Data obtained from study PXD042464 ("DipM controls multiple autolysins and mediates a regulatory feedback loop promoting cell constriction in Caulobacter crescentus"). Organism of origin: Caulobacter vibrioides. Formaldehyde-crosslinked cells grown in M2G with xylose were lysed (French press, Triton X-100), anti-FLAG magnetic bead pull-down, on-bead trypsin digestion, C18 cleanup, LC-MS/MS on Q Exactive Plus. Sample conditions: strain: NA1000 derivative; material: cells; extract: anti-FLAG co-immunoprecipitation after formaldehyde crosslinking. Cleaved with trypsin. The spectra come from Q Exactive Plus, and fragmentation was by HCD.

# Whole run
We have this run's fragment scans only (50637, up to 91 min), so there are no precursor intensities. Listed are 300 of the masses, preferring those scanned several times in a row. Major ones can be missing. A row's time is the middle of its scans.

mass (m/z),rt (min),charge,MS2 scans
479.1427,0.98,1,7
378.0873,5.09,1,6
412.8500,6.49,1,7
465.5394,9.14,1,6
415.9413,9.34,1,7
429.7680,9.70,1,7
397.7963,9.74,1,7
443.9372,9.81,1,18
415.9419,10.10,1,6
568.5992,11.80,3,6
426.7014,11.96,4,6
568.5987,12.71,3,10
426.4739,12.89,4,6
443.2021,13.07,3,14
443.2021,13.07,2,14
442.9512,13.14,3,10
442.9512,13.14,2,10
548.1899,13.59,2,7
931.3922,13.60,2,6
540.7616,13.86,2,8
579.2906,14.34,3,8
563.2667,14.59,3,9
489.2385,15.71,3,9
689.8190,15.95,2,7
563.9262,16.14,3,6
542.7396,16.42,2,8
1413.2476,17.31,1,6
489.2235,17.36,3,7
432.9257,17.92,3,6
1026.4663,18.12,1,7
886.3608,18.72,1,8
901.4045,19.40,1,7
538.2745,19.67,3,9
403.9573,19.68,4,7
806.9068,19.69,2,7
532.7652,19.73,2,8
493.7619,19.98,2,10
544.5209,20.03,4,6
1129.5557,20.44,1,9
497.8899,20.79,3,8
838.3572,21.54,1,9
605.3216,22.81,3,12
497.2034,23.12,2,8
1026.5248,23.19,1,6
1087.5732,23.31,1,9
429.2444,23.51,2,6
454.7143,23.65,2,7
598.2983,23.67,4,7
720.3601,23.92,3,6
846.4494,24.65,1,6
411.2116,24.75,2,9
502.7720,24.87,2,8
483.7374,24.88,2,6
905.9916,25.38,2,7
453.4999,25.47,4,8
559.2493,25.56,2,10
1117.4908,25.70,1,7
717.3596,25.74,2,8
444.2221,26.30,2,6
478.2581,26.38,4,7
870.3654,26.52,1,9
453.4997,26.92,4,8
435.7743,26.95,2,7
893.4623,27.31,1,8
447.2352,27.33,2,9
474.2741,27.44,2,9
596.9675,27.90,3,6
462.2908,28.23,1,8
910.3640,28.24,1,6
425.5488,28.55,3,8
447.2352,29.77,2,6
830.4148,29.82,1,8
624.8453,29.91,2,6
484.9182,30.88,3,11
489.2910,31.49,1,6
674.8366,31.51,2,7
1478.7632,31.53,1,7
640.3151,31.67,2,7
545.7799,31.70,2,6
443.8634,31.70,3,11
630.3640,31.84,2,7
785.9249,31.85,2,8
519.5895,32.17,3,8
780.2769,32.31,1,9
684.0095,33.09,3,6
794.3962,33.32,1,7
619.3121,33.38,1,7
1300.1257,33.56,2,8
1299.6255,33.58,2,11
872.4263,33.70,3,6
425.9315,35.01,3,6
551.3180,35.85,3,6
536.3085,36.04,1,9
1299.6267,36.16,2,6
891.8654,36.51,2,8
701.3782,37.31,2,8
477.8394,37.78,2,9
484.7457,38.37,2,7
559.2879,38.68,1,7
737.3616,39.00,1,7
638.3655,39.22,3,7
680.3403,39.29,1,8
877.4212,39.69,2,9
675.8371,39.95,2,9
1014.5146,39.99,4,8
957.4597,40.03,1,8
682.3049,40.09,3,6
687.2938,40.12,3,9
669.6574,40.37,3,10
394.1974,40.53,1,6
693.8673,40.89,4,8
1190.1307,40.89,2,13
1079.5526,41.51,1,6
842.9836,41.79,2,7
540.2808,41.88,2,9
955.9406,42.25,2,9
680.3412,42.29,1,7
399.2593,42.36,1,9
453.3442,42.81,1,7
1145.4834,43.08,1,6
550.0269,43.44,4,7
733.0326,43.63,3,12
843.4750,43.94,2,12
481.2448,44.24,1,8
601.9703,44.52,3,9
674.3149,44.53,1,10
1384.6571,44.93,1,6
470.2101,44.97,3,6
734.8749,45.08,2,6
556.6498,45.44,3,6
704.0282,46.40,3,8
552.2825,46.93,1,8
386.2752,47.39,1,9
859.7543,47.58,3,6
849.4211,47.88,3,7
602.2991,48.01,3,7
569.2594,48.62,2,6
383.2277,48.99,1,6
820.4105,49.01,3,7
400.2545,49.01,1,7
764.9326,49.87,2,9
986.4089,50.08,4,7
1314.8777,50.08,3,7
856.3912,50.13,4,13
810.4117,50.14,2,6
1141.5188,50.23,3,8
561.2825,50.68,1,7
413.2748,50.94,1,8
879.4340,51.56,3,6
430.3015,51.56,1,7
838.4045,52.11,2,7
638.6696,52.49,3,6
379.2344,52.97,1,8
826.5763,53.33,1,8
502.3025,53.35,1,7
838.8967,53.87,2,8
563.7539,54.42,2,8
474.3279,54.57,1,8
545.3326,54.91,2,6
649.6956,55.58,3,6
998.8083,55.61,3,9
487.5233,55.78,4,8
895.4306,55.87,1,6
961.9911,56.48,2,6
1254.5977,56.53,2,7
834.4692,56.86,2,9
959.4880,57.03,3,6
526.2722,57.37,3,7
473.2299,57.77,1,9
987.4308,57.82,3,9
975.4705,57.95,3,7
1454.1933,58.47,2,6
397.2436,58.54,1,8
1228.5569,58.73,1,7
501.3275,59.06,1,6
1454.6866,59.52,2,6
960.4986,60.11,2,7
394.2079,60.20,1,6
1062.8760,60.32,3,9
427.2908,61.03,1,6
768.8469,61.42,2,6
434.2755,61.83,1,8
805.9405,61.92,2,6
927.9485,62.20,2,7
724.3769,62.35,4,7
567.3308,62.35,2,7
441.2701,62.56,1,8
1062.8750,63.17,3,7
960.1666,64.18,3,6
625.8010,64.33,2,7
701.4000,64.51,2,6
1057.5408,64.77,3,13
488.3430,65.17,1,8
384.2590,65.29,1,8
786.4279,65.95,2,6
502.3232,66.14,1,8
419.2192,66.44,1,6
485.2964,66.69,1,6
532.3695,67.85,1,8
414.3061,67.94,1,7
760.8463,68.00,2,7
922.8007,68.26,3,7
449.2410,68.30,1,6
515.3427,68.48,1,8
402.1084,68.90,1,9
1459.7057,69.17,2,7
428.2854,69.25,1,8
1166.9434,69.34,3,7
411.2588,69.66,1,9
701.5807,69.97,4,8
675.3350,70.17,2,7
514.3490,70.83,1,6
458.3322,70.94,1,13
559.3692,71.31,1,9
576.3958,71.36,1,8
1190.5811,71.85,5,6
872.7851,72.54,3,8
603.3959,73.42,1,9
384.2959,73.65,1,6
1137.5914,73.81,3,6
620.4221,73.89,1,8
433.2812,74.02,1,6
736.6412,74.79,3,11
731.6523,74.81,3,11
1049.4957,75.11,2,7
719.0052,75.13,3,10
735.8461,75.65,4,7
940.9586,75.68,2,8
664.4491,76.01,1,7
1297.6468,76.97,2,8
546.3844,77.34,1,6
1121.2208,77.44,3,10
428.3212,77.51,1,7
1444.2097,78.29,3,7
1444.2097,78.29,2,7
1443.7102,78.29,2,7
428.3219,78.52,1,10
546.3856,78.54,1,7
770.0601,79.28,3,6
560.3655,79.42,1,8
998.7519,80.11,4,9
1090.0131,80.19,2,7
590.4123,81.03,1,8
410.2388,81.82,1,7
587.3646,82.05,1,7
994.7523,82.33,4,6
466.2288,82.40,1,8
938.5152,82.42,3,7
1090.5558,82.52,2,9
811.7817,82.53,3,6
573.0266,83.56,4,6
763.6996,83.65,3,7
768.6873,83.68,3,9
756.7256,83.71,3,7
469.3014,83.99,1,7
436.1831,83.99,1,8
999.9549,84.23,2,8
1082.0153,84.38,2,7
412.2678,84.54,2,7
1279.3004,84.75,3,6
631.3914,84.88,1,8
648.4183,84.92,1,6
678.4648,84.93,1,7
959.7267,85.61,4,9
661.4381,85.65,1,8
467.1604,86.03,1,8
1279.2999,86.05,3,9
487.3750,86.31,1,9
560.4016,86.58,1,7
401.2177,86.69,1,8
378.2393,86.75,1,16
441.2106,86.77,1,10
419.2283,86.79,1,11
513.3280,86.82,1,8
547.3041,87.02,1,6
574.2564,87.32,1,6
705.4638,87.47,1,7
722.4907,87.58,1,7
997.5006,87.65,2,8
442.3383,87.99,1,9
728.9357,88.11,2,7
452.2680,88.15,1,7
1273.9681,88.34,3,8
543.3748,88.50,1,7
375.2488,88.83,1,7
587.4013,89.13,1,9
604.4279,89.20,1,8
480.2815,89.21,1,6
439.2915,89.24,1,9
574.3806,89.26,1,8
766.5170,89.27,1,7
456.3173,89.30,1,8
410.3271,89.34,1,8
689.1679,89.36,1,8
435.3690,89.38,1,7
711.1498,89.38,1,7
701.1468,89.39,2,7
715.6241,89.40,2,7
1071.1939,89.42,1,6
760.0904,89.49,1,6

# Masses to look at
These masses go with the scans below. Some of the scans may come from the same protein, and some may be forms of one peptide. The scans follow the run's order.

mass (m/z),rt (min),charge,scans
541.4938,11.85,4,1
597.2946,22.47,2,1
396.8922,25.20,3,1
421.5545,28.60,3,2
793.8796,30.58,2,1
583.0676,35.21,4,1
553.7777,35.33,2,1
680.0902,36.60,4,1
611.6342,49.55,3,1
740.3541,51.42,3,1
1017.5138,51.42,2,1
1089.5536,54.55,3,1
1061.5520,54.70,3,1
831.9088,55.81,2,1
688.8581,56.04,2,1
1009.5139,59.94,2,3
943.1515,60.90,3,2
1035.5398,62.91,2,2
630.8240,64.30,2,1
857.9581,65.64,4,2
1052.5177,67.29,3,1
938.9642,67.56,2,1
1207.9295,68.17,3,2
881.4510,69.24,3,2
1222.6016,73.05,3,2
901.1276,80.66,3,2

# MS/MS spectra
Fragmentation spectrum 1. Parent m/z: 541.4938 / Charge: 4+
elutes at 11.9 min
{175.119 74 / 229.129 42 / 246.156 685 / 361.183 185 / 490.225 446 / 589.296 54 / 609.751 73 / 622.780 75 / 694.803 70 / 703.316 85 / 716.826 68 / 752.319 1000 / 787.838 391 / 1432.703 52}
Possible identities:
* AVDRDDETRADSGDAVEDAR (confidence 0.90)
Source protein: Flagellar hook length determination protein (CCNA_00944, A0A0H3C606)
Identified fragments: y1 at 175.119, y2-NH3 at 229.129, y2 at 246.156, y3 at 361.183, y4 at 490.225, y5 at 589.296, b11²⁺ at 622.780, b13²⁺ at 694.803, b14²⁺ at 752.319, b15²⁺ at 787.838

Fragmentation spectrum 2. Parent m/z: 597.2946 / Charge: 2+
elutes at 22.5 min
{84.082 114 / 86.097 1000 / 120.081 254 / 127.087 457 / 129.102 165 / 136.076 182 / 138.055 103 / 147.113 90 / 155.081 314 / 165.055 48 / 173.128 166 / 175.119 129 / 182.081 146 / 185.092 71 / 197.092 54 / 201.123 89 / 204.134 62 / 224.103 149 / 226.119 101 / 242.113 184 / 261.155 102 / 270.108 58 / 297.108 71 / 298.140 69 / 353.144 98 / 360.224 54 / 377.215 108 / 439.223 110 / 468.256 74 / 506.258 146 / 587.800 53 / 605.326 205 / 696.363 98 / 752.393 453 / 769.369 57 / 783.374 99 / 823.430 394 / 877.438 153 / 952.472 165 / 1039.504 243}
Possible identities:
* GPSEAFVETTR (confidence 0.99)
Source protein: STAS domain protein (CCNA_00440, A0A0H3C3R0)
Identified fragments: immonium F at 120.081, a2 at 127.087, b2 at 155.081, y1 at 175.119, internal-PS at 185.092, b3-H2O at 224.103, b3 at 242.113, b4-H2O at 353.144, y3 at 377.215, y4 at 506.258, y5 at 605.326, y6 at 752.393, y7 at 823.430, y8 at 952.472, y9 at 1039.504

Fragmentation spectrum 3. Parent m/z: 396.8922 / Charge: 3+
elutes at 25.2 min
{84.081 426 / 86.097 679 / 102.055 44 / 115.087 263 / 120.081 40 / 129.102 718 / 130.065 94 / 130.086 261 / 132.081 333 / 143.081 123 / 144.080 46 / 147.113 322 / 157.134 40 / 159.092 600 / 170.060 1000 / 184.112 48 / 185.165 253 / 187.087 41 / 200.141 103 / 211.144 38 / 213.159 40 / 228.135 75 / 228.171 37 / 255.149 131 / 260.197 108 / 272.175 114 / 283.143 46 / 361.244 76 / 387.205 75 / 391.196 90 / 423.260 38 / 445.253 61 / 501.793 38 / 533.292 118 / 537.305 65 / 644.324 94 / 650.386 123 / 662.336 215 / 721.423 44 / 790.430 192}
Possible identities:
* WLVKEGDTIK (confidence 0.99)
Source protein: Pyruvate dehydrogenase E1 component subunit beta (CCNA_01800, A0A0H3C950)
Identified fragments: immonium K-NH3 at 84.081, immonium L/I at 86.097, immonium E at 102.055, y1-H2O at 129.102, y1-NH3 at 130.086, y1 at 147.113, immonium W at 159.092, internal-LV-CO at 185.165, internal-LV at 213.159, internal-VK at 228.171, y2 at 260.197, a2 at 272.175, y3 at 361.244, y7-NH3²⁺ at 387.205, y8²⁺ at 445.253, y9²⁺ at 501.793, y5 at 533.292, y6-H2O at 644.324, y6 at 662.336, y7 at 790.430
Probably co-isolated: AALNYLK/2 at m/z 396.73, with b2 at 143.081, y3 at 423.260, y4 at 537.305, y5 at 650.386, y6 at 721.423

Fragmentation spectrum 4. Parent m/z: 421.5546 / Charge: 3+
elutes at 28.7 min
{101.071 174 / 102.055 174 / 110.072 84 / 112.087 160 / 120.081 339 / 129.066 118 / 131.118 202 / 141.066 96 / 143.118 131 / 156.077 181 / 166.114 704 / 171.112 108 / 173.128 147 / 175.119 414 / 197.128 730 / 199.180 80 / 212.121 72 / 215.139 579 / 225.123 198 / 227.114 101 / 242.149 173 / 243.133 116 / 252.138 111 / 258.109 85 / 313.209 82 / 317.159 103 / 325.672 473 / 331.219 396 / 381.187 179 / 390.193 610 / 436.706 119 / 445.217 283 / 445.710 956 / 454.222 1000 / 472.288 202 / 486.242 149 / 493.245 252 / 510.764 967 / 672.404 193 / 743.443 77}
Possible identities:
* ELLQEFGDRR (confidence 0.99)
Source protein: Pyruvate dehydrogenase E1 component subunit beta (CCNA_01800, A0A0H3C950)
Identified fragments: immonium Q at 101.071, a1 at 102.055, immonium R-NH3 at 112.087, immonium F at 120.081, y2²⁺ at 166.114, y1 at 175.119, a2 at 215.139, b2-H2O at 225.123, internal-LQ at 242.149, b2 at 243.133, y4²⁺ at 252.138, internal-QE at 258.109, y2-H2O at 313.209, y5-NH3²⁺ at 317.159, y5²⁺ at 325.672, y2 at 331.219, y6-H2O²⁺ at 381.187, y6²⁺ at 390.193, y7-H2O²⁺ at 445.217, y7-NH3²⁺ at 445.710, y7²⁺ at 454.222, y4-NH3 at 486.242, y8²⁺ at 510.764

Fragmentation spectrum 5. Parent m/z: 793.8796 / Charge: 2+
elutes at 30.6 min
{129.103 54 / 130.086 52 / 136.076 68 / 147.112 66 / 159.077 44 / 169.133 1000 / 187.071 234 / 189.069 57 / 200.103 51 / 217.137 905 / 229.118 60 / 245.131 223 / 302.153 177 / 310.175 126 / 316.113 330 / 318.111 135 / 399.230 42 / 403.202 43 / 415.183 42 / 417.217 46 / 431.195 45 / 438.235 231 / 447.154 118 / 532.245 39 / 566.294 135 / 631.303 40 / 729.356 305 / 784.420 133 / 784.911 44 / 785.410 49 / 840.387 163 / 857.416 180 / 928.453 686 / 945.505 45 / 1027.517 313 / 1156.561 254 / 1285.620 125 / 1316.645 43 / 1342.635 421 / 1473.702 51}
Possible identities:
* LMGEEVAQYQGAYK (confidence 0.99)
Source protein: Pyruvate dehydrogenase E1 component subunit beta (CCNA_01800, A0A0H3C950)
Identified fragments: y1-H2O at 129.103, y1-NH3 at 130.086, immonium Y at 136.076, y1 at 147.112, internal-GE-CO at 159.077, internal-GE at 187.071, internal-MG at 189.069, internal-AQ at 200.103, a2 at 217.137, internal-EV at 229.118, b2 at 245.131, b3 at 302.153, y2 at 310.175, internal-GEE at 316.113, internal-MGE at 318.111, a4 at 403.202, internal-GEEV at 415.183, b4 at 431.195, y4 at 438.235, internal-MGEE at 447.154, y5 at 566.294, y6 at 729.356, b8-H2O at 840.387, y7 at 857.416, y8 at 928.453, y9 at 1027.517, y10 at 1156.561, y12 at 1342.635

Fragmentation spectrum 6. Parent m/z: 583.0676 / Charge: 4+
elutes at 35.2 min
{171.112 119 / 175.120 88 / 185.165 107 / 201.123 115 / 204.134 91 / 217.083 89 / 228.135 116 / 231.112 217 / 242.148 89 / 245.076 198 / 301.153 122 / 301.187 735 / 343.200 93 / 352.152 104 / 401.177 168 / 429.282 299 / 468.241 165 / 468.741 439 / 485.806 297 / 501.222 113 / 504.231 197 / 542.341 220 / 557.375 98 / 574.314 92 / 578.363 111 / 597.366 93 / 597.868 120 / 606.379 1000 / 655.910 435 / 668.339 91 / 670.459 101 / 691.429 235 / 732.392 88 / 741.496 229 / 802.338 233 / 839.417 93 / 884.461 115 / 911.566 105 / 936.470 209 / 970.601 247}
Possible identities:
* QFKDGQDEAVGAITQALKKPGK (confidence 0.99)
Source protein: GumN superfamily protein (CCNA_00732, A0A0H3C4G8)
Identified fragments: internal-AV at 171.112, y2 at 204.134, internal-DE-CO at 217.083, internal-AVG at 228.135, internal-GAI at 242.148, internal-DE at 245.076, y3 at 301.187, b7-H2O²⁺ at 401.177, y4 at 429.282, y9²⁺ at 485.806, b9-H2O²⁺ at 501.222, y5 at 557.375, y12-H2O²⁺ at 597.366, y12-NH3²⁺ at 597.868, y12²⁺ at 606.379, y13²⁺ at 655.910, y6 at 670.459, y14²⁺ at 691.429, y7 at 741.496, b7-NH3 at 802.338, y9 at 970.601

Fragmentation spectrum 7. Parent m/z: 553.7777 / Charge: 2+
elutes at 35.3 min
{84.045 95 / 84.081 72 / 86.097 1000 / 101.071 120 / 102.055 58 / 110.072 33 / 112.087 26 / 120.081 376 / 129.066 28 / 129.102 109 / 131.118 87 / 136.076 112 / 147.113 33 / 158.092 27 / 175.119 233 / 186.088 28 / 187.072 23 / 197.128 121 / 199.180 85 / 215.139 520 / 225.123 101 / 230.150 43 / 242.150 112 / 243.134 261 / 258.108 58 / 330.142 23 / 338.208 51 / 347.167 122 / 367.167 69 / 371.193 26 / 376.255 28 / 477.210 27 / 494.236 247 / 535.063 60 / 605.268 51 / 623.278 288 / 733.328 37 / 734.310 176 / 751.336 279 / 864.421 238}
Possible identities:
* ELLQEFGDR (confidence 0.99)
Source protein: Pyruvate dehydrogenase E1 component subunit beta (CCNA_01800, A0A0H3C950)
Identified fragments: immonium E-H2O at 84.045, immonium L/I at 86.097, immonium Q at 101.071, a1 at 102.055, immonium R-NH3 at 112.087, immonium F at 120.081, y1-NH3 at 158.092, y1 at 175.119, a2 at 215.139, b2-H2O at 225.123, internal-LQ at 242.150, b2 at 243.134, internal-QE at 258.108, y3-NH3 at 330.142, b3-H2O at 338.208, y3 at 347.167, y6-H2O²⁺ at 367.167, internal-LQE at 371.193, y4-NH3 at 477.210, y4 at 494.236, y5-H2O at 605.268, y5 at 623.278, y6-H2O at 733.328, y6-NH3 at 734.310, y6 at 751.336, y7 at 864.421

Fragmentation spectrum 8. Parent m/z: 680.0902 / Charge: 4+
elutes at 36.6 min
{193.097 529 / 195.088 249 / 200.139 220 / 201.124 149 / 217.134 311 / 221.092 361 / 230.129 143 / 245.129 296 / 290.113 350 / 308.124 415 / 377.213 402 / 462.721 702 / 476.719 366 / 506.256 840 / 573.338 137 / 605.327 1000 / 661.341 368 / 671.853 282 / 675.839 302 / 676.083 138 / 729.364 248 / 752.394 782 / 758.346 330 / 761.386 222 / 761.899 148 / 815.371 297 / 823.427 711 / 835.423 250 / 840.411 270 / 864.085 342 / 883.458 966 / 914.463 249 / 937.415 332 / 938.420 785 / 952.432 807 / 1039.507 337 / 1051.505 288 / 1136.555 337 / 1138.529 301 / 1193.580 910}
Against scan 2, this peptide measures about 1523.76 Da heavier. The peaks in common include that scan's y3, y4, y5, y6, y7 and y9.
Possible identities:
* KAWEQDGHPFSIKGPSEAFVETTR (confidence 0.99)
Source protein: STAS domain protein (CCNA_00440, A0A0H3C3R0)
Identified fragments: internal-GH at 195.088, b2 at 200.139, internal-SI at 201.124, internal-PF-CO at 217.134, internal-PF at 245.129, y3 at 377.213, b8²⁺ at 476.719, y4 at 506.256, internal-PFSIK at 573.338, y5 at 605.327, y12²⁺ at 661.341, p-NH3⁴⁺ at 675.839, y6 at 752.394, b6 at 758.346, b7 at 815.371, y7 at 823.427, y16²⁺ at 883.458, b8 at 952.432, y9 at 1039.507, y10 at 1136.555, y11 at 1193.580

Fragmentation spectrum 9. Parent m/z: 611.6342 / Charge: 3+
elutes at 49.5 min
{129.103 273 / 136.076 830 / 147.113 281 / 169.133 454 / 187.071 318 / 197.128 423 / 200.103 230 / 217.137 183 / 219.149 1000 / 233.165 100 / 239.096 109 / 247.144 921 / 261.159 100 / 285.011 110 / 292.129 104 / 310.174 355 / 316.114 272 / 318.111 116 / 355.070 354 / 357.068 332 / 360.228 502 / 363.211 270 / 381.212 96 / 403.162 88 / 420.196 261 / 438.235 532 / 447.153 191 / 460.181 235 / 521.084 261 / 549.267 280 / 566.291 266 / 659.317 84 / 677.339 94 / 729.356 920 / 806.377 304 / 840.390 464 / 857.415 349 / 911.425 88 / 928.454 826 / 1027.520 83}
Against scan 5, this peptide measures about 246.14 Da heavier. The peaks in common include that scan's y1, y2, y4, y5, y6, y7, y8 and y9. Moved by the same mass: that scan's b4 to 677.339 (b6 here).
Possible identities:
* VFLMGEEVAQYQGAYK (confidence 0.99)
Source protein: Pyruvate dehydrogenase E1 component subunit beta (CCNA_01800, A0A0H3C950)
Identified fragments: y1-H2O at 129.103, immonium Y at 136.076, y1 at 147.113, internal-GE at 187.071, internal-AQ at 200.103, a2 at 219.149, internal-FL-CO at 233.165, b2 at 247.144, internal-FL at 261.159, internal-QY at 292.129, y2 at 310.174, internal-GEE at 316.114, internal-MGE at 318.111, b3 at 360.228, y3 at 381.212, y4 at 438.235, internal-MGEE at 447.153, y5-NH3 at 549.267, y5 at 566.291, b6-H2O at 659.317, b6 at 677.339, y6 at 729.356, b7 at 806.377, y7-NH3 at 840.390, y7 at 857.415, y8-NH3 at 911.425, y8 at 928.454, y9 at 1027.520

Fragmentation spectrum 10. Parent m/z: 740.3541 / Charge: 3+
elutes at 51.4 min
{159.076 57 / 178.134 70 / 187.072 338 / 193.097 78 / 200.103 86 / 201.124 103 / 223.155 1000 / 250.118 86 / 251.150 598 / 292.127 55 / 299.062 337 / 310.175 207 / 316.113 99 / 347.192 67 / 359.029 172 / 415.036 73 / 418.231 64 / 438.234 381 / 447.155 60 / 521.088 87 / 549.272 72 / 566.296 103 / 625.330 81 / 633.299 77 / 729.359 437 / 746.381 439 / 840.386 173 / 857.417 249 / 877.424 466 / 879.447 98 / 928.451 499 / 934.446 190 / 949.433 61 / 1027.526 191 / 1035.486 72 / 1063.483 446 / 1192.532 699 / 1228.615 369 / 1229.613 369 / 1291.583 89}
Compared with scan 9, this peptide measures about 386.16 Da heavier. Shared peaks include scan 9's y2, y4, y5, y6, y7, y8 and y9. Shifted by that mass: scan 9's b2 to 633.299 (b5 here), b3 to 746.381 (b6 here), b6 to 1063.483 (b9 here), b7 to 1192.532 (b10 here).
Possible identities:
* DDRVFLMGEEVAQYQGAYK (confidence 0.99)
Source protein: Pyruvate dehydrogenase E1 component subunit beta (CCNA_01800, A0A0H3C950)
Identified fragments: internal-GE-CO at 159.076, internal-GE at 187.072, internal-AQ at 200.103, internal-QY at 292.127, y2 at 310.175, internal-GEE at 316.113, y4 at 438.234, internal-MGEE at 447.155, y5-NH3 at 549.272, y5 at 566.296, b5 at 633.299, y6 at 729.359, b6 at 746.381, y7-NH3 at 840.386, y7 at 857.417, b7 at 877.424, y8 at 928.451, b8 at 934.446, y9 at 1027.526, b9 at 1063.483, b10 at 1192.532, b11 at 1291.583

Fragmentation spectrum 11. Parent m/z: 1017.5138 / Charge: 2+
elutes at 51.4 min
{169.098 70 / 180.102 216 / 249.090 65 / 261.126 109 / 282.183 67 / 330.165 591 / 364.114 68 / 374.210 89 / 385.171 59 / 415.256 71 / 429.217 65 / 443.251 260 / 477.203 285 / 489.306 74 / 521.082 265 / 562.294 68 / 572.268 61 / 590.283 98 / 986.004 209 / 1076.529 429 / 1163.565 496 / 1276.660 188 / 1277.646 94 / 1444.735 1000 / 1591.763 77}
Possible identities:
* TDILM[Oxidation]PALSPTMEEGTLAK (confidence 0.90)
Source protein: Pyruvate dehydrogenase E1 component subunit beta (CCNA_01800, A0A0H3C950)
Identified fragments: internal-PA at 169.098, internal-LM[Oxidation] at 261.126, internal-PAL at 282.183, b3 at 330.165, internal-ILM[Oxidation] at 374.210, y4-NH3 at 415.256, internal-LM[Oxidation]PA at 429.217, b4 at 443.251, y5 at 489.306, a5 at 562.294, b5-H2O at 572.268, b5 at 590.283, y10 at 1076.529, y11 at 1163.565, y12 at 1276.660, y14 at 1444.735, y15 at 1591.763

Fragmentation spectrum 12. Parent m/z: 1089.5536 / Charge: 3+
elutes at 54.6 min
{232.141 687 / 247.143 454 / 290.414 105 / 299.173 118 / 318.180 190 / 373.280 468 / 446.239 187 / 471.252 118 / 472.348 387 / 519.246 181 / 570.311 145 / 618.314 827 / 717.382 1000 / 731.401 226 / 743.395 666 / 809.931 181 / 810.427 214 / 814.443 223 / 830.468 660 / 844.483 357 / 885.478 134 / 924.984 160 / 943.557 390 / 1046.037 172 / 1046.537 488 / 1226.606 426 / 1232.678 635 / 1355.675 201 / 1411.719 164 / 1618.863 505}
Possible identities:
* FVAQIDAATGAMGWTQPTSTPIHAAPTVVDGR (confidence 0.90)
Source protein: Beta-barrel assembly machine (BAM) protein BamB (bamB, A0A0H3C8T6)
Identified fragments: y2 at 232.141, b2 at 247.143, internal-VAQ at 299.173, b3 at 318.180, b4 at 446.239, y7 at 743.395, y16²⁺ at 809.931, y16²⁺ 13C at 810.427, y8 at 814.443, y9 at 885.478, y20²⁺ at 1046.037, y12 at 1232.678, y16 at 1618.863

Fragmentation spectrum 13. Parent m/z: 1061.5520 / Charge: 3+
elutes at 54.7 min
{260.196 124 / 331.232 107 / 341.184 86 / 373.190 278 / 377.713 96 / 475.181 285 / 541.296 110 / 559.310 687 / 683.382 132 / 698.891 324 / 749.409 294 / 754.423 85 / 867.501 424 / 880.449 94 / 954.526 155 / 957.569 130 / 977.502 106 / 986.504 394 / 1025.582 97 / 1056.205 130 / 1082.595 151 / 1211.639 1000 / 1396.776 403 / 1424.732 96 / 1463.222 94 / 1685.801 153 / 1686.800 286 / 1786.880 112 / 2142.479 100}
Possible identities:
* AAGRDVIALSAGEPDFDTPDNIKNAAIEAIK (confidence 0.90)
Source protein: Aminotransferase (CCNA_01603, A0A0H3C8I0)
Identified fragments: y2 at 260.196, y3 at 331.232, b8²⁺ at 377.713, internal-PDFD at 475.181, b7 at 683.382, y13²⁺ at 698.891, y14²⁺ at 749.409, b8 at 754.423, b9 at 867.501, y16²⁺ at 880.449, b10 at 954.526, y9 at 957.569, y18-H2O²⁺ at 977.502, y18²⁺ at 986.504, b11 at 1025.582, b12 at 1082.595, b13 at 1211.639, y13 at 1396.776, b17 at 1685.801, b17 13C at 1686.800, b18 at 1786.880

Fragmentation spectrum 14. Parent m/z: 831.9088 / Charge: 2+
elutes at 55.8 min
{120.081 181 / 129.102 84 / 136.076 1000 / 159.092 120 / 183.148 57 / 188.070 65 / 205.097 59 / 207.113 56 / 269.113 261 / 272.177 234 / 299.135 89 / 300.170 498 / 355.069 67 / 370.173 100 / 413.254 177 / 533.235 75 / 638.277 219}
Possible identities:
* WLIINSPSNPSGGAYS (confidence 0.85)
Source protein: Aminotransferase (CCNA_01603, A0A0H3C8I0)
Identified fragments: immonium Y at 136.076, immonium W at 159.092, y2 at 269.113, a2 at 272.177, internal-NSP at 299.135, b2 at 300.170, internal-PSGGA at 370.173, b3 at 413.254, internal-PSGGAY at 533.235, y7 at 638.277

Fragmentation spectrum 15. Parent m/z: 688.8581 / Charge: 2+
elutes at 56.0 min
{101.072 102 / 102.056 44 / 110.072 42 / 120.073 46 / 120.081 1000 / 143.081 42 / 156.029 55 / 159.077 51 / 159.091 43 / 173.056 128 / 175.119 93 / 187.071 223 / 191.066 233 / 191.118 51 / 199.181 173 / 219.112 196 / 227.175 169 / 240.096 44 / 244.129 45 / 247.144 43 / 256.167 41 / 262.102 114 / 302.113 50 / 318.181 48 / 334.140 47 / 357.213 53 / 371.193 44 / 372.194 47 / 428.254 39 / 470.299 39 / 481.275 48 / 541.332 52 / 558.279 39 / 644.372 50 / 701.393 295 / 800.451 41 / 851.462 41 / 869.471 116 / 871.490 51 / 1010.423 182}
Possible identities:
* ILTAAAAEQVFADG (confidence 0.90)
Source protein: Pseudouridine synthase (CCNA_01915, A0A0H3C9F0)
Identified fragments: immonium Q at 101.072, immonium E at 102.056, immonium F at 120.081, internal-AA at 143.081, internal-AD-CO at 159.077, y2-H2O at 173.056, internal-AD at 187.071, y2 at 191.066, internal-FA-CO at 191.118, a2 at 199.181, internal-FA at 219.112, b2 at 227.175, internal-TAA at 244.129, internal-VF at 247.144, y3 at 262.102, internal-VFA at 318.181, internal-FAD at 334.140, internal-LTAA at 357.213, b5 at 470.299, b6 at 541.332, b9-H2O at 851.462, b9 at 869.471

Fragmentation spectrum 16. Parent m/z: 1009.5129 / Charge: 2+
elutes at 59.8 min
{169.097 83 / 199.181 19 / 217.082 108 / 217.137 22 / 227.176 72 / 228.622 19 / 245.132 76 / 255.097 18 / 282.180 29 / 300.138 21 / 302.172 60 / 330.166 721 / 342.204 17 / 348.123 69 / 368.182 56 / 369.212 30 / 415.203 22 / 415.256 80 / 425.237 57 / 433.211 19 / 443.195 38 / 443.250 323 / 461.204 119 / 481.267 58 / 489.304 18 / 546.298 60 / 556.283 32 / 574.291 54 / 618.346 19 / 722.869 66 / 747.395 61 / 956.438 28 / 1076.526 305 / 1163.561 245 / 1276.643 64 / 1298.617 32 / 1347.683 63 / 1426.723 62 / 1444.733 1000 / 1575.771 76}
Compared with scan 11, this peptide measures about 16.00 Da lighter. Shared peaks include that scan's b3, b4, y5, y10, y11, y12 and y14. Moved by the same mass: scan 11's b5 to 574.291, y15 to 1575.771.
Possible identities:
* TDILMPALSPTMEEGTLAK (confidence 0.99)
Source protein: Pyruvate dehydrogenase E1 component subunit beta (CCNA_01800, A0A0H3C950)
Identified fragments: internal-PA at 169.097, internal-IL-CO at 199.181, b2 at 217.082, internal-LM-CO at 217.137, internal-IL at 227.176, internal-LM at 245.132, internal-PAL at 282.180, internal-MPA at 300.138, a3 at 302.172, b3 at 330.166, internal-DIL at 342.204, internal-PALS at 369.212, y4-NH3 at 415.256, b4-H2O at 425.237, b4 at 443.250, y5 at 489.304, a5 at 546.298, b5-H2O at 556.283, b5 at 574.291, y6 at 618.346, y14²⁺ at 722.869, y10 at 1076.526, y11 at 1163.561, y12 at 1276.643, y13 at 1347.683, y14-H2O at 1426.723, y14 at 1444.733, y15 at 1575.771

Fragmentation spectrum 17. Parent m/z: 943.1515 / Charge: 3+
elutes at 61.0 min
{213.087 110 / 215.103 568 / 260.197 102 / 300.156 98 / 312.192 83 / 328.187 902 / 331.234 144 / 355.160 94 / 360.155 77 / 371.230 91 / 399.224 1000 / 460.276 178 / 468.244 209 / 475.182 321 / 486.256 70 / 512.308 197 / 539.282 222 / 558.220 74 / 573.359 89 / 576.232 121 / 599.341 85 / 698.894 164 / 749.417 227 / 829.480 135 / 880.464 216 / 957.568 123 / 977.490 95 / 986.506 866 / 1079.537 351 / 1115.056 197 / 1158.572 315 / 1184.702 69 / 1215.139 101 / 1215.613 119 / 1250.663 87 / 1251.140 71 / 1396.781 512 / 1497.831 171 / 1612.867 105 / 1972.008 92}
Relative to scan 13, this peptide measures about 355.20 Da lighter. Recurring here: that scan's y2, y3, y9, y13, y13²⁺, y14²⁺, y16²⁺ and y18²⁺. Moved by the same mass: that scan's b7 to 328.187 (b3 here), b8 to 399.224 (b4 here), b9 to 512.308 (b5 here).
Possible identities:
* DVIALSAGEPDFDTPDNIKNAAIEAIK (confidence 0.99)
Source protein: Aminotransferase (CCNA_01603, A0A0H3C8I0)
Identified fragments: internal-PD at 213.087, b2 at 215.103, y2 at 260.197, b3 at 328.187, y3 at 331.234, internal-AGEP at 355.160, internal-PDF at 360.155, a4 at 371.230, b4 at 399.224, y4 at 460.276, internal-PDFD at 475.182, b5 at 512.308, y5 at 573.359, internal-PDFDT at 576.232, b6 at 599.341, y13²⁺ at 698.894, y14²⁺ at 749.417, y8 at 829.480, y16²⁺ at 880.464, y9 at 957.568, y18²⁺ at 986.506, y20²⁺ at 1079.537, y21²⁺ at 1115.056, y22²⁺ at 1158.572, y11 at 1184.702, y13 at 1396.781, y14 at 1497.831, y15 at 1612.867, y18 at 1972.008

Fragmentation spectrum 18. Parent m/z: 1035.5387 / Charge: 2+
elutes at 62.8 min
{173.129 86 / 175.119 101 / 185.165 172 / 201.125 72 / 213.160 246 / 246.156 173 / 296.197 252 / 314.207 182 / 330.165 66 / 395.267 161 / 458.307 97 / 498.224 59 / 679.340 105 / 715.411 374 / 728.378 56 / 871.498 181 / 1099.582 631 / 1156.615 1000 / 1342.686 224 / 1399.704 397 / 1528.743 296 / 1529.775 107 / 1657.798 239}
Possible identities:
* LVTVEEGWGPMGVGAEIVAR (confidence 0.99)
Source protein: Pyruvate dehydrogenase E1 component subunit beta (CCNA_01800, A0A0H3C950)
Identified fragments: internal-VT-CO at 173.129, y1 at 175.119, a2 at 185.165, internal-VT at 201.125, b2 at 213.160, y2 at 246.156, b3-H2O at 296.197, b3 at 314.207, internal-TVE at 330.165, b4-H2O at 395.267, y4 at 458.307, y7 at 715.411, b7 at 728.378, y9 at 871.498, y11 at 1099.582, y12 at 1156.615, y13 at 1342.686, y14 at 1399.704, y15 at 1528.743, y16 at 1657.798

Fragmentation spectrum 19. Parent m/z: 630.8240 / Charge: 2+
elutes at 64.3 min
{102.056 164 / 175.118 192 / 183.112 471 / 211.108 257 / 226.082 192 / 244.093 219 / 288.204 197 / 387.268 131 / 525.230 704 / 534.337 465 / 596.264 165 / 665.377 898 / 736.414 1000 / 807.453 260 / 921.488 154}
Possible identities:
* [Gln->pyro-Glu]-QVENAAMFVLR (confidence 0.99)
Source protein: Ribosome hibernation promoting factor (hpf, A0A0H3CE34)
Identified fragments: immonium E at 102.056, y1 at 175.118, a2 at 183.112, b2 at 211.108, internal-EN-H2O at 226.082, internal-EN at 244.093, y2 at 288.204, y3 at 387.268, b5 at 525.230, y4 at 534.337, b6 at 596.264, y5 at 665.377, y6 at 736.414, y7 at 807.453, y8 at 921.488

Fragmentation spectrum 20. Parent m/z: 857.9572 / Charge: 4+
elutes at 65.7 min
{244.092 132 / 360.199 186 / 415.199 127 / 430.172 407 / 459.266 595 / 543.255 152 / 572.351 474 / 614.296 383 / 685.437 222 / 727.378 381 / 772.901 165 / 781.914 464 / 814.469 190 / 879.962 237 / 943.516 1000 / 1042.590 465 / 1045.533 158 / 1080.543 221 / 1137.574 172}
Possible identities:
* NEVSIHQTKPVDLTPVDSQANLVEELIVNAR (confidence 0.90)
Source protein: GumN superfamily protein (CCNA_00732, A0A0H3C4G8)
Identified fragments: b2 at 244.092, y3 at 360.199, y4 at 459.266, y5 at 572.351, y6 at 685.437, b14-H2O²⁺ at 772.901, b14²⁺ at 781.914, y7 at 814.469, b16²⁺ at 879.962, y8 at 943.516, y9 at 1042.590, b20²⁺ at 1080.543, b21²⁺ at 1137.574

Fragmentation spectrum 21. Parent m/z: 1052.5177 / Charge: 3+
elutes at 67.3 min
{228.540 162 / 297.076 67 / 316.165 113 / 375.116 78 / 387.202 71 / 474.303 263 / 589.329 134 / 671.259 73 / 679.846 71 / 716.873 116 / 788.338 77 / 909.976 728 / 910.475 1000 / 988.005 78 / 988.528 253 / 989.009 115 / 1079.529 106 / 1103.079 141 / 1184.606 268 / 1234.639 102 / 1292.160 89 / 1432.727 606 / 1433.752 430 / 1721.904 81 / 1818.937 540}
Possible identities:
* VSDGDTNVYVMGVPAFAPQKLDFDDSVLR (confidence 0.90)
Source protein: GumN superfamily protein (CCNA_00732, A0A0H3C4G8)
Identified fragments: internal-PAF at 316.165, internal-SDGD at 375.116, internal-VMGV at 387.202, y4 at 474.303, y5 at 589.329, b7-H2O at 671.259, y12²⁺ at 716.873, b8 at 788.338, y16²⁺ at 909.976, y16²⁺ 13C at 910.475, y18²⁺ at 988.005, y9 at 1079.529, y20²⁺ at 1103.079, y21²⁺ at 1184.606, y12 at 1432.727, y15 at 1721.904, y16 at 1818.937

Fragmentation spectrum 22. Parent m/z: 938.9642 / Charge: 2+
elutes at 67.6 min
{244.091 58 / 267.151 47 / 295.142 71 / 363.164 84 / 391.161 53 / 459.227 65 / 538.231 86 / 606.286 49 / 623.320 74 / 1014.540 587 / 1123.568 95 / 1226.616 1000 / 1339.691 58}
Possible identities:
* GADFFLPDPVVQTEWR (confidence 0.90)
Source protein: Beta-barrel assembly machine (BAM) protein BamB (bamB, A0A0H3C8T6)
Identified fragments: b3 at 244.091, internal-FF-CO at 267.151, internal-FF at 295.142, a4 at 363.164, b4 at 391.161, b5 at 538.231, y8 at 1014.540, y10 at 1226.616, y11 at 1339.691

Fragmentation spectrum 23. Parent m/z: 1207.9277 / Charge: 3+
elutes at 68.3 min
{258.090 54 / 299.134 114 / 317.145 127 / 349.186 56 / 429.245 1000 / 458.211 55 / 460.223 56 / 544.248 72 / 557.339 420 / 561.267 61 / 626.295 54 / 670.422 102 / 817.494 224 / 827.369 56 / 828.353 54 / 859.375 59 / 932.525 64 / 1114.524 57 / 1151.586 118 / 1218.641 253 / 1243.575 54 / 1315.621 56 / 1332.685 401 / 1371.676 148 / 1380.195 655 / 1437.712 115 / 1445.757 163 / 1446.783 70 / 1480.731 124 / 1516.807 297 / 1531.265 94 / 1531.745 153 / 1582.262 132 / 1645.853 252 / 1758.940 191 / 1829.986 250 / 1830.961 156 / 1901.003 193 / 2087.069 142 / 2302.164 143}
Possible identities:
* MISQTTSNPC[Carbamidomethyl]SISQWAALEALNGTQDFIKPNAK (confidence 0.99)
Source protein: Aminotransferase (CCNA_01603, A0A0H3C8I0)
Identified fragments: internal-PC[Carbamidomethyl] at 258.090, internal-SNP at 299.134, internal-SQT at 317.145, y4 at 429.245, b4 at 460.223, b5-NH3 at 544.248, y5 at 557.339, b5 at 561.267, y6 at 670.422, y7 at 817.494, y8 at 932.525, y21²⁺ at 1151.586, y11 at 1218.641, y12 at 1332.685, y25-NH3²⁺ at 1371.676, y25²⁺ at 1380.195, y13 at 1445.757, y27²⁺ at 1480.731, y14 at 1516.807, y28²⁺ at 1531.265, y15 at 1645.853, y16 at 1758.940, y17 at 1829.986, y18 at 1901.003, y19 at 2087.069, y21 at 2302.164

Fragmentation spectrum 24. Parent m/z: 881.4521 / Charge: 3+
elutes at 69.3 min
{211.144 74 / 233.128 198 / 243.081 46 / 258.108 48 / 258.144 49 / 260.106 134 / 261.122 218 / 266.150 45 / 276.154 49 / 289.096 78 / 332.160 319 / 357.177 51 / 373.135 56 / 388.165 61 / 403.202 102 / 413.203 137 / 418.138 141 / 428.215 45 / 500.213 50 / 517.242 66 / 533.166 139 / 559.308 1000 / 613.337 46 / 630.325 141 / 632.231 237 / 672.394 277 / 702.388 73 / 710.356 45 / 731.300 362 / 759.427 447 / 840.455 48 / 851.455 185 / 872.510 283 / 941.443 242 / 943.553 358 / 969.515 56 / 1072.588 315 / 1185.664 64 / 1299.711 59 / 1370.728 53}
Possible identities:
* VC[Carbamidomethyl]QEDVPLPYAANLEALSLPSVEK (confidence 0.99)
Source protein: Pyruvate dehydrogenase E1 component subunit beta (CCNA_01800, A0A0H3C950)
Identified fragments: internal-PL at 211.144, internal-PY-CO at 233.128, internal-QE at 258.108, y2-H2O at 258.144, b2 at 260.106, internal-PY at 261.122, y2 at 276.154, internal-C[Carbamidomethyl]Q at 289.096, internal-PYA at 332.160, internal-NLE at 357.177, internal-QED at 373.135, b3 at 388.165, internal-PSVE at 413.203, internal-C[Carbamidomethyl]QE at 418.138, internal-ANLE at 428.215, internal-PYAAN at 517.242, internal-C[Carbamidomethyl]QED at 533.166, y5 at 559.308, internal-PLPYAA at 613.337, internal-PYAANL at 630.325, b5 at 632.231, y6 at 672.394, b6 at 731.300, y7 at 759.427, y16²⁺ at 851.455, y8 at 872.510, b8 at 941.443, y9 at 943.553, y10 at 1072.588, y11 at 1185.664, y12 at 1299.711, y13 at 1370.728

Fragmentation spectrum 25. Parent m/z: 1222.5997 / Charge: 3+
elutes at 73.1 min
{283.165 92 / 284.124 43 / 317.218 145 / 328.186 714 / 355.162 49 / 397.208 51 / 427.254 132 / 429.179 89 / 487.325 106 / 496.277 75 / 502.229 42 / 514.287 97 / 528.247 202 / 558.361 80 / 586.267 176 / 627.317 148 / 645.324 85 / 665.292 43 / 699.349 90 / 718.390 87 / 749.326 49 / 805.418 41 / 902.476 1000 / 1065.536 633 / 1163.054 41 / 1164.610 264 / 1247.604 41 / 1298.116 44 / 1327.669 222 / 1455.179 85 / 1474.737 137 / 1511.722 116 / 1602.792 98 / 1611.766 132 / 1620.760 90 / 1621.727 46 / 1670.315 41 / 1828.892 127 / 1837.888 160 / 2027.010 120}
Possible identities:
* DLVVSMLNQATGLHC[Carbamidomethyl]PTPEGAFYVYPSC[Carbamidomethyl]AGLIGK (confidence 0.99)
Source protein: Aminotransferase (CCNA_01603, A0A0H3C8I0)
Identified fragments: internal-PEG at 284.124, y3 at 317.218, b3 at 328.186, internal-PEGA at 355.162, b4 at 427.254, y5 at 487.325, b5-H2O at 496.277, internal-PEGAF at 502.229, b5 at 514.287, y6 at 558.361, internal-PSC[Carbamidomethyl]AGL at 586.267, b6-H2O at 627.317, b6 at 645.324, internal-PEGAFY at 665.292, y7 at 718.390, y8 at 805.418, y9 at 902.476, y10 at 1065.536, y11 at 1164.610, y23²⁺ at 1247.604, y24²⁺ at 1298.116, y12 at 1327.669, y13 at 1474.737, y15 at 1602.792, y30-NH3²⁺ at 1611.766, y17 at 1828.892, b17 at 1837.888, y19 at 2027.010

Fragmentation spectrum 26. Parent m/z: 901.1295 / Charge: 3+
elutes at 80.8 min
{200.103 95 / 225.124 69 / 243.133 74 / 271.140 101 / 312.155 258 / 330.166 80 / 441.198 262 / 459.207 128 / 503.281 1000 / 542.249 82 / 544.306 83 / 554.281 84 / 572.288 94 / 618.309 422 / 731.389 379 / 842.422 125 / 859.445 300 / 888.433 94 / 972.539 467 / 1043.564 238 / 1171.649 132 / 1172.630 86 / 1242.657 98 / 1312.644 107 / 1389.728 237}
Possible identities:
* ESLEIGDLGGAAQAFAQALQIDPTSAK (confidence 0.90)
Source protein: Thioredoxin (CCNA_00109, A0A0H3C5Z7)
Identified fragments: internal-AQ at 200.103, internal-LE-H2O at 225.124, internal-LE at 243.133, internal-AAQ at 271.140, b3-H2O at 312.155, b3 at 330.166, b4-H2O at 441.198, b4 at 459.207, y5 at 503.281, b5-H2O at 554.281, b5 at 572.288, y6 at 618.309, y7 at 731.389, y8-NH3 at 842.422, y8 at 859.445, y9 at 972.539, y10 at 1043.564, y11 at 1171.649, y12 at 1242.657, b14 at 1312.644, y13 at 1389.728

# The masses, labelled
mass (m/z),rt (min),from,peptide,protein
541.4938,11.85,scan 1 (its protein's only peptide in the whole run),AVDRDDETRADSGDAVEDAR,Flagellar hook length determination protein (A0A0H3C606) (rests on one peptide)
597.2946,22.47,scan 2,GPSEAFVETTR,STAS domain protein (A0A0H3C3R0)
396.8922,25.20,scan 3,WLVKEGDTIK,Pyruvate dehydrogenase E1 component subunit beta (A0A0H3C950)
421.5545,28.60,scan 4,ELLQEFGDRR,Pyruvate dehydrogenase E1 component subunit beta (A0A0H3C950)
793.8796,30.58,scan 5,LMGEEVAQYQGAYK,Pyruvate dehydrogenase E1 component subunit beta (A0A0H3C950)
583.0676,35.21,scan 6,QFKDGQDEAVGAITQALKKPGK,GumN superfamily protein (A0A0H3C4G8)
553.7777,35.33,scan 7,ELLQEFGDR,Pyruvate dehydrogenase E1 component subunit beta (A0A0H3C950)
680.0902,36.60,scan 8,KAWEQDGHPFSIKGPSEAFVETTR,STAS domain protein (A0A0H3C3R0)
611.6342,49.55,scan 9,VFLMGEEVAQYQGAYK,Pyruvate dehydrogenase E1 component subunit beta (A0A0H3C950)
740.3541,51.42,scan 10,DDRVFLMGEEVAQYQGAYK,Pyruvate dehydrogenase E1 component subunit beta (A0A0H3C950)
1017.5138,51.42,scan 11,TDILM[Oxidation]PALSPTMEEGTLAK,Pyruvate dehydrogenase E1 component subunit beta (A0A0H3C950)
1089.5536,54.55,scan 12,FVAQIDAATGAMGWTQPTSTPIHAAPTVVDGR,bamB
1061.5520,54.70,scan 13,AAGRDVIALSAGEPDFDTPDNIKNAAIEAIK,Aminotransferase (A0A0H3C8I0)
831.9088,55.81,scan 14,WLIINSPSNPSGGAYS,Aminotransferase (A0A0H3C8I0)
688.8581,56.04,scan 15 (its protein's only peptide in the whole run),ILTAAAAEQVFADG,Pseudouridine synthase (A0A0H3C9F0) (rests on one peptide)
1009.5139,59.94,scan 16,TDILMPALSPTMEEGTLAK,Pyruvate dehydrogenase E1 component subunit beta (A0A0H3C950)
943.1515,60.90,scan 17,DVIALSAGEPDFDTPDNIKNAAIEAIK,Aminotransferase (A0A0H3C8I0)
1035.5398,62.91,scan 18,LVTVEEGWGPMGVGAEIVAR,Pyruvate dehydrogenase E1 component subunit beta (A0A0H3C950)
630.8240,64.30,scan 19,[Gln->pyro-Glu]-QVENAAMFVLR,hpf
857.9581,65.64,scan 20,NEVSIHQTKPVDLTPVDSQANLVEELIVNAR,GumN superfamily protein (A0A0H3C4G8)
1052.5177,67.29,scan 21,VSDGDTNVYVMGVPAFAPQKLDFDDSVLR,GumN superfamily protein (A0A0H3C4G8)
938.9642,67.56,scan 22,GADFFLPDPVVQTEWR,bamB
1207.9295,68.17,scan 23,MISQTTSNPC[Carbamidomethyl]SISQWAALEALNGTQDFIKPNAK,Aminotransferase (A0A0H3C8I0)
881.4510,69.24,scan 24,VC[Carbamidomethyl]QEDVPLPYAANLEALSLPSVEK,Pyruvate dehydrogenase E1 component subunit beta (A0A0H3C950)
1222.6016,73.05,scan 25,DLVVSMLNQATGLHC[Carbamidomethyl]PTPEGAFYVYPSC[Carbamidomethyl]AGLIGK,Aminotransferase (A0A0H3C8I0)
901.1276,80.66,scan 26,ESLEIGDLGGAAQAFAQALQIDPTSAK,Thioredoxin (A0A0H3C5Z7)

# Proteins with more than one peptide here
- Scans 2 and 8: 2 peptides of STAS domain protein (CCNA_00440, A0A0H3C3R0). These scans cover residues 54-77 of its 95 residues.
- Scans 3, 4, 5, 7, 9, 10, 11, 16, 18 and 24: 9 peptides of Pyruvate dehydrogenase E1 component subunit beta (CCNA_01800, A0A0H3C950). These scans cover residues 2-30, 145-163, 167-176, 381-400 and 416-439 of its 450 residues.
- Scans 6, 20 and 21: 3 peptides of GumN superfamily protein (CCNA_00732, A0A0H3C4G8). These scans cover residues 44-74, 83-111 and 298-319 of its 350 residues.
- Scans 12 and 22: 2 peptides of Beta-barrel assembly machine (BAM) protein BamB (bamB, A0A0H3C8T6). These scans cover residues 68-83 and 201-232 of its 476 residues.
- Scans 13, 14, 17, 23 and 25: 5 peptides of Aminotransferase (CCNA_01603, A0A0H3C8I0). These scans cover residues 28-58, 167-182, 264-296 and 303-336 of its 400 residues.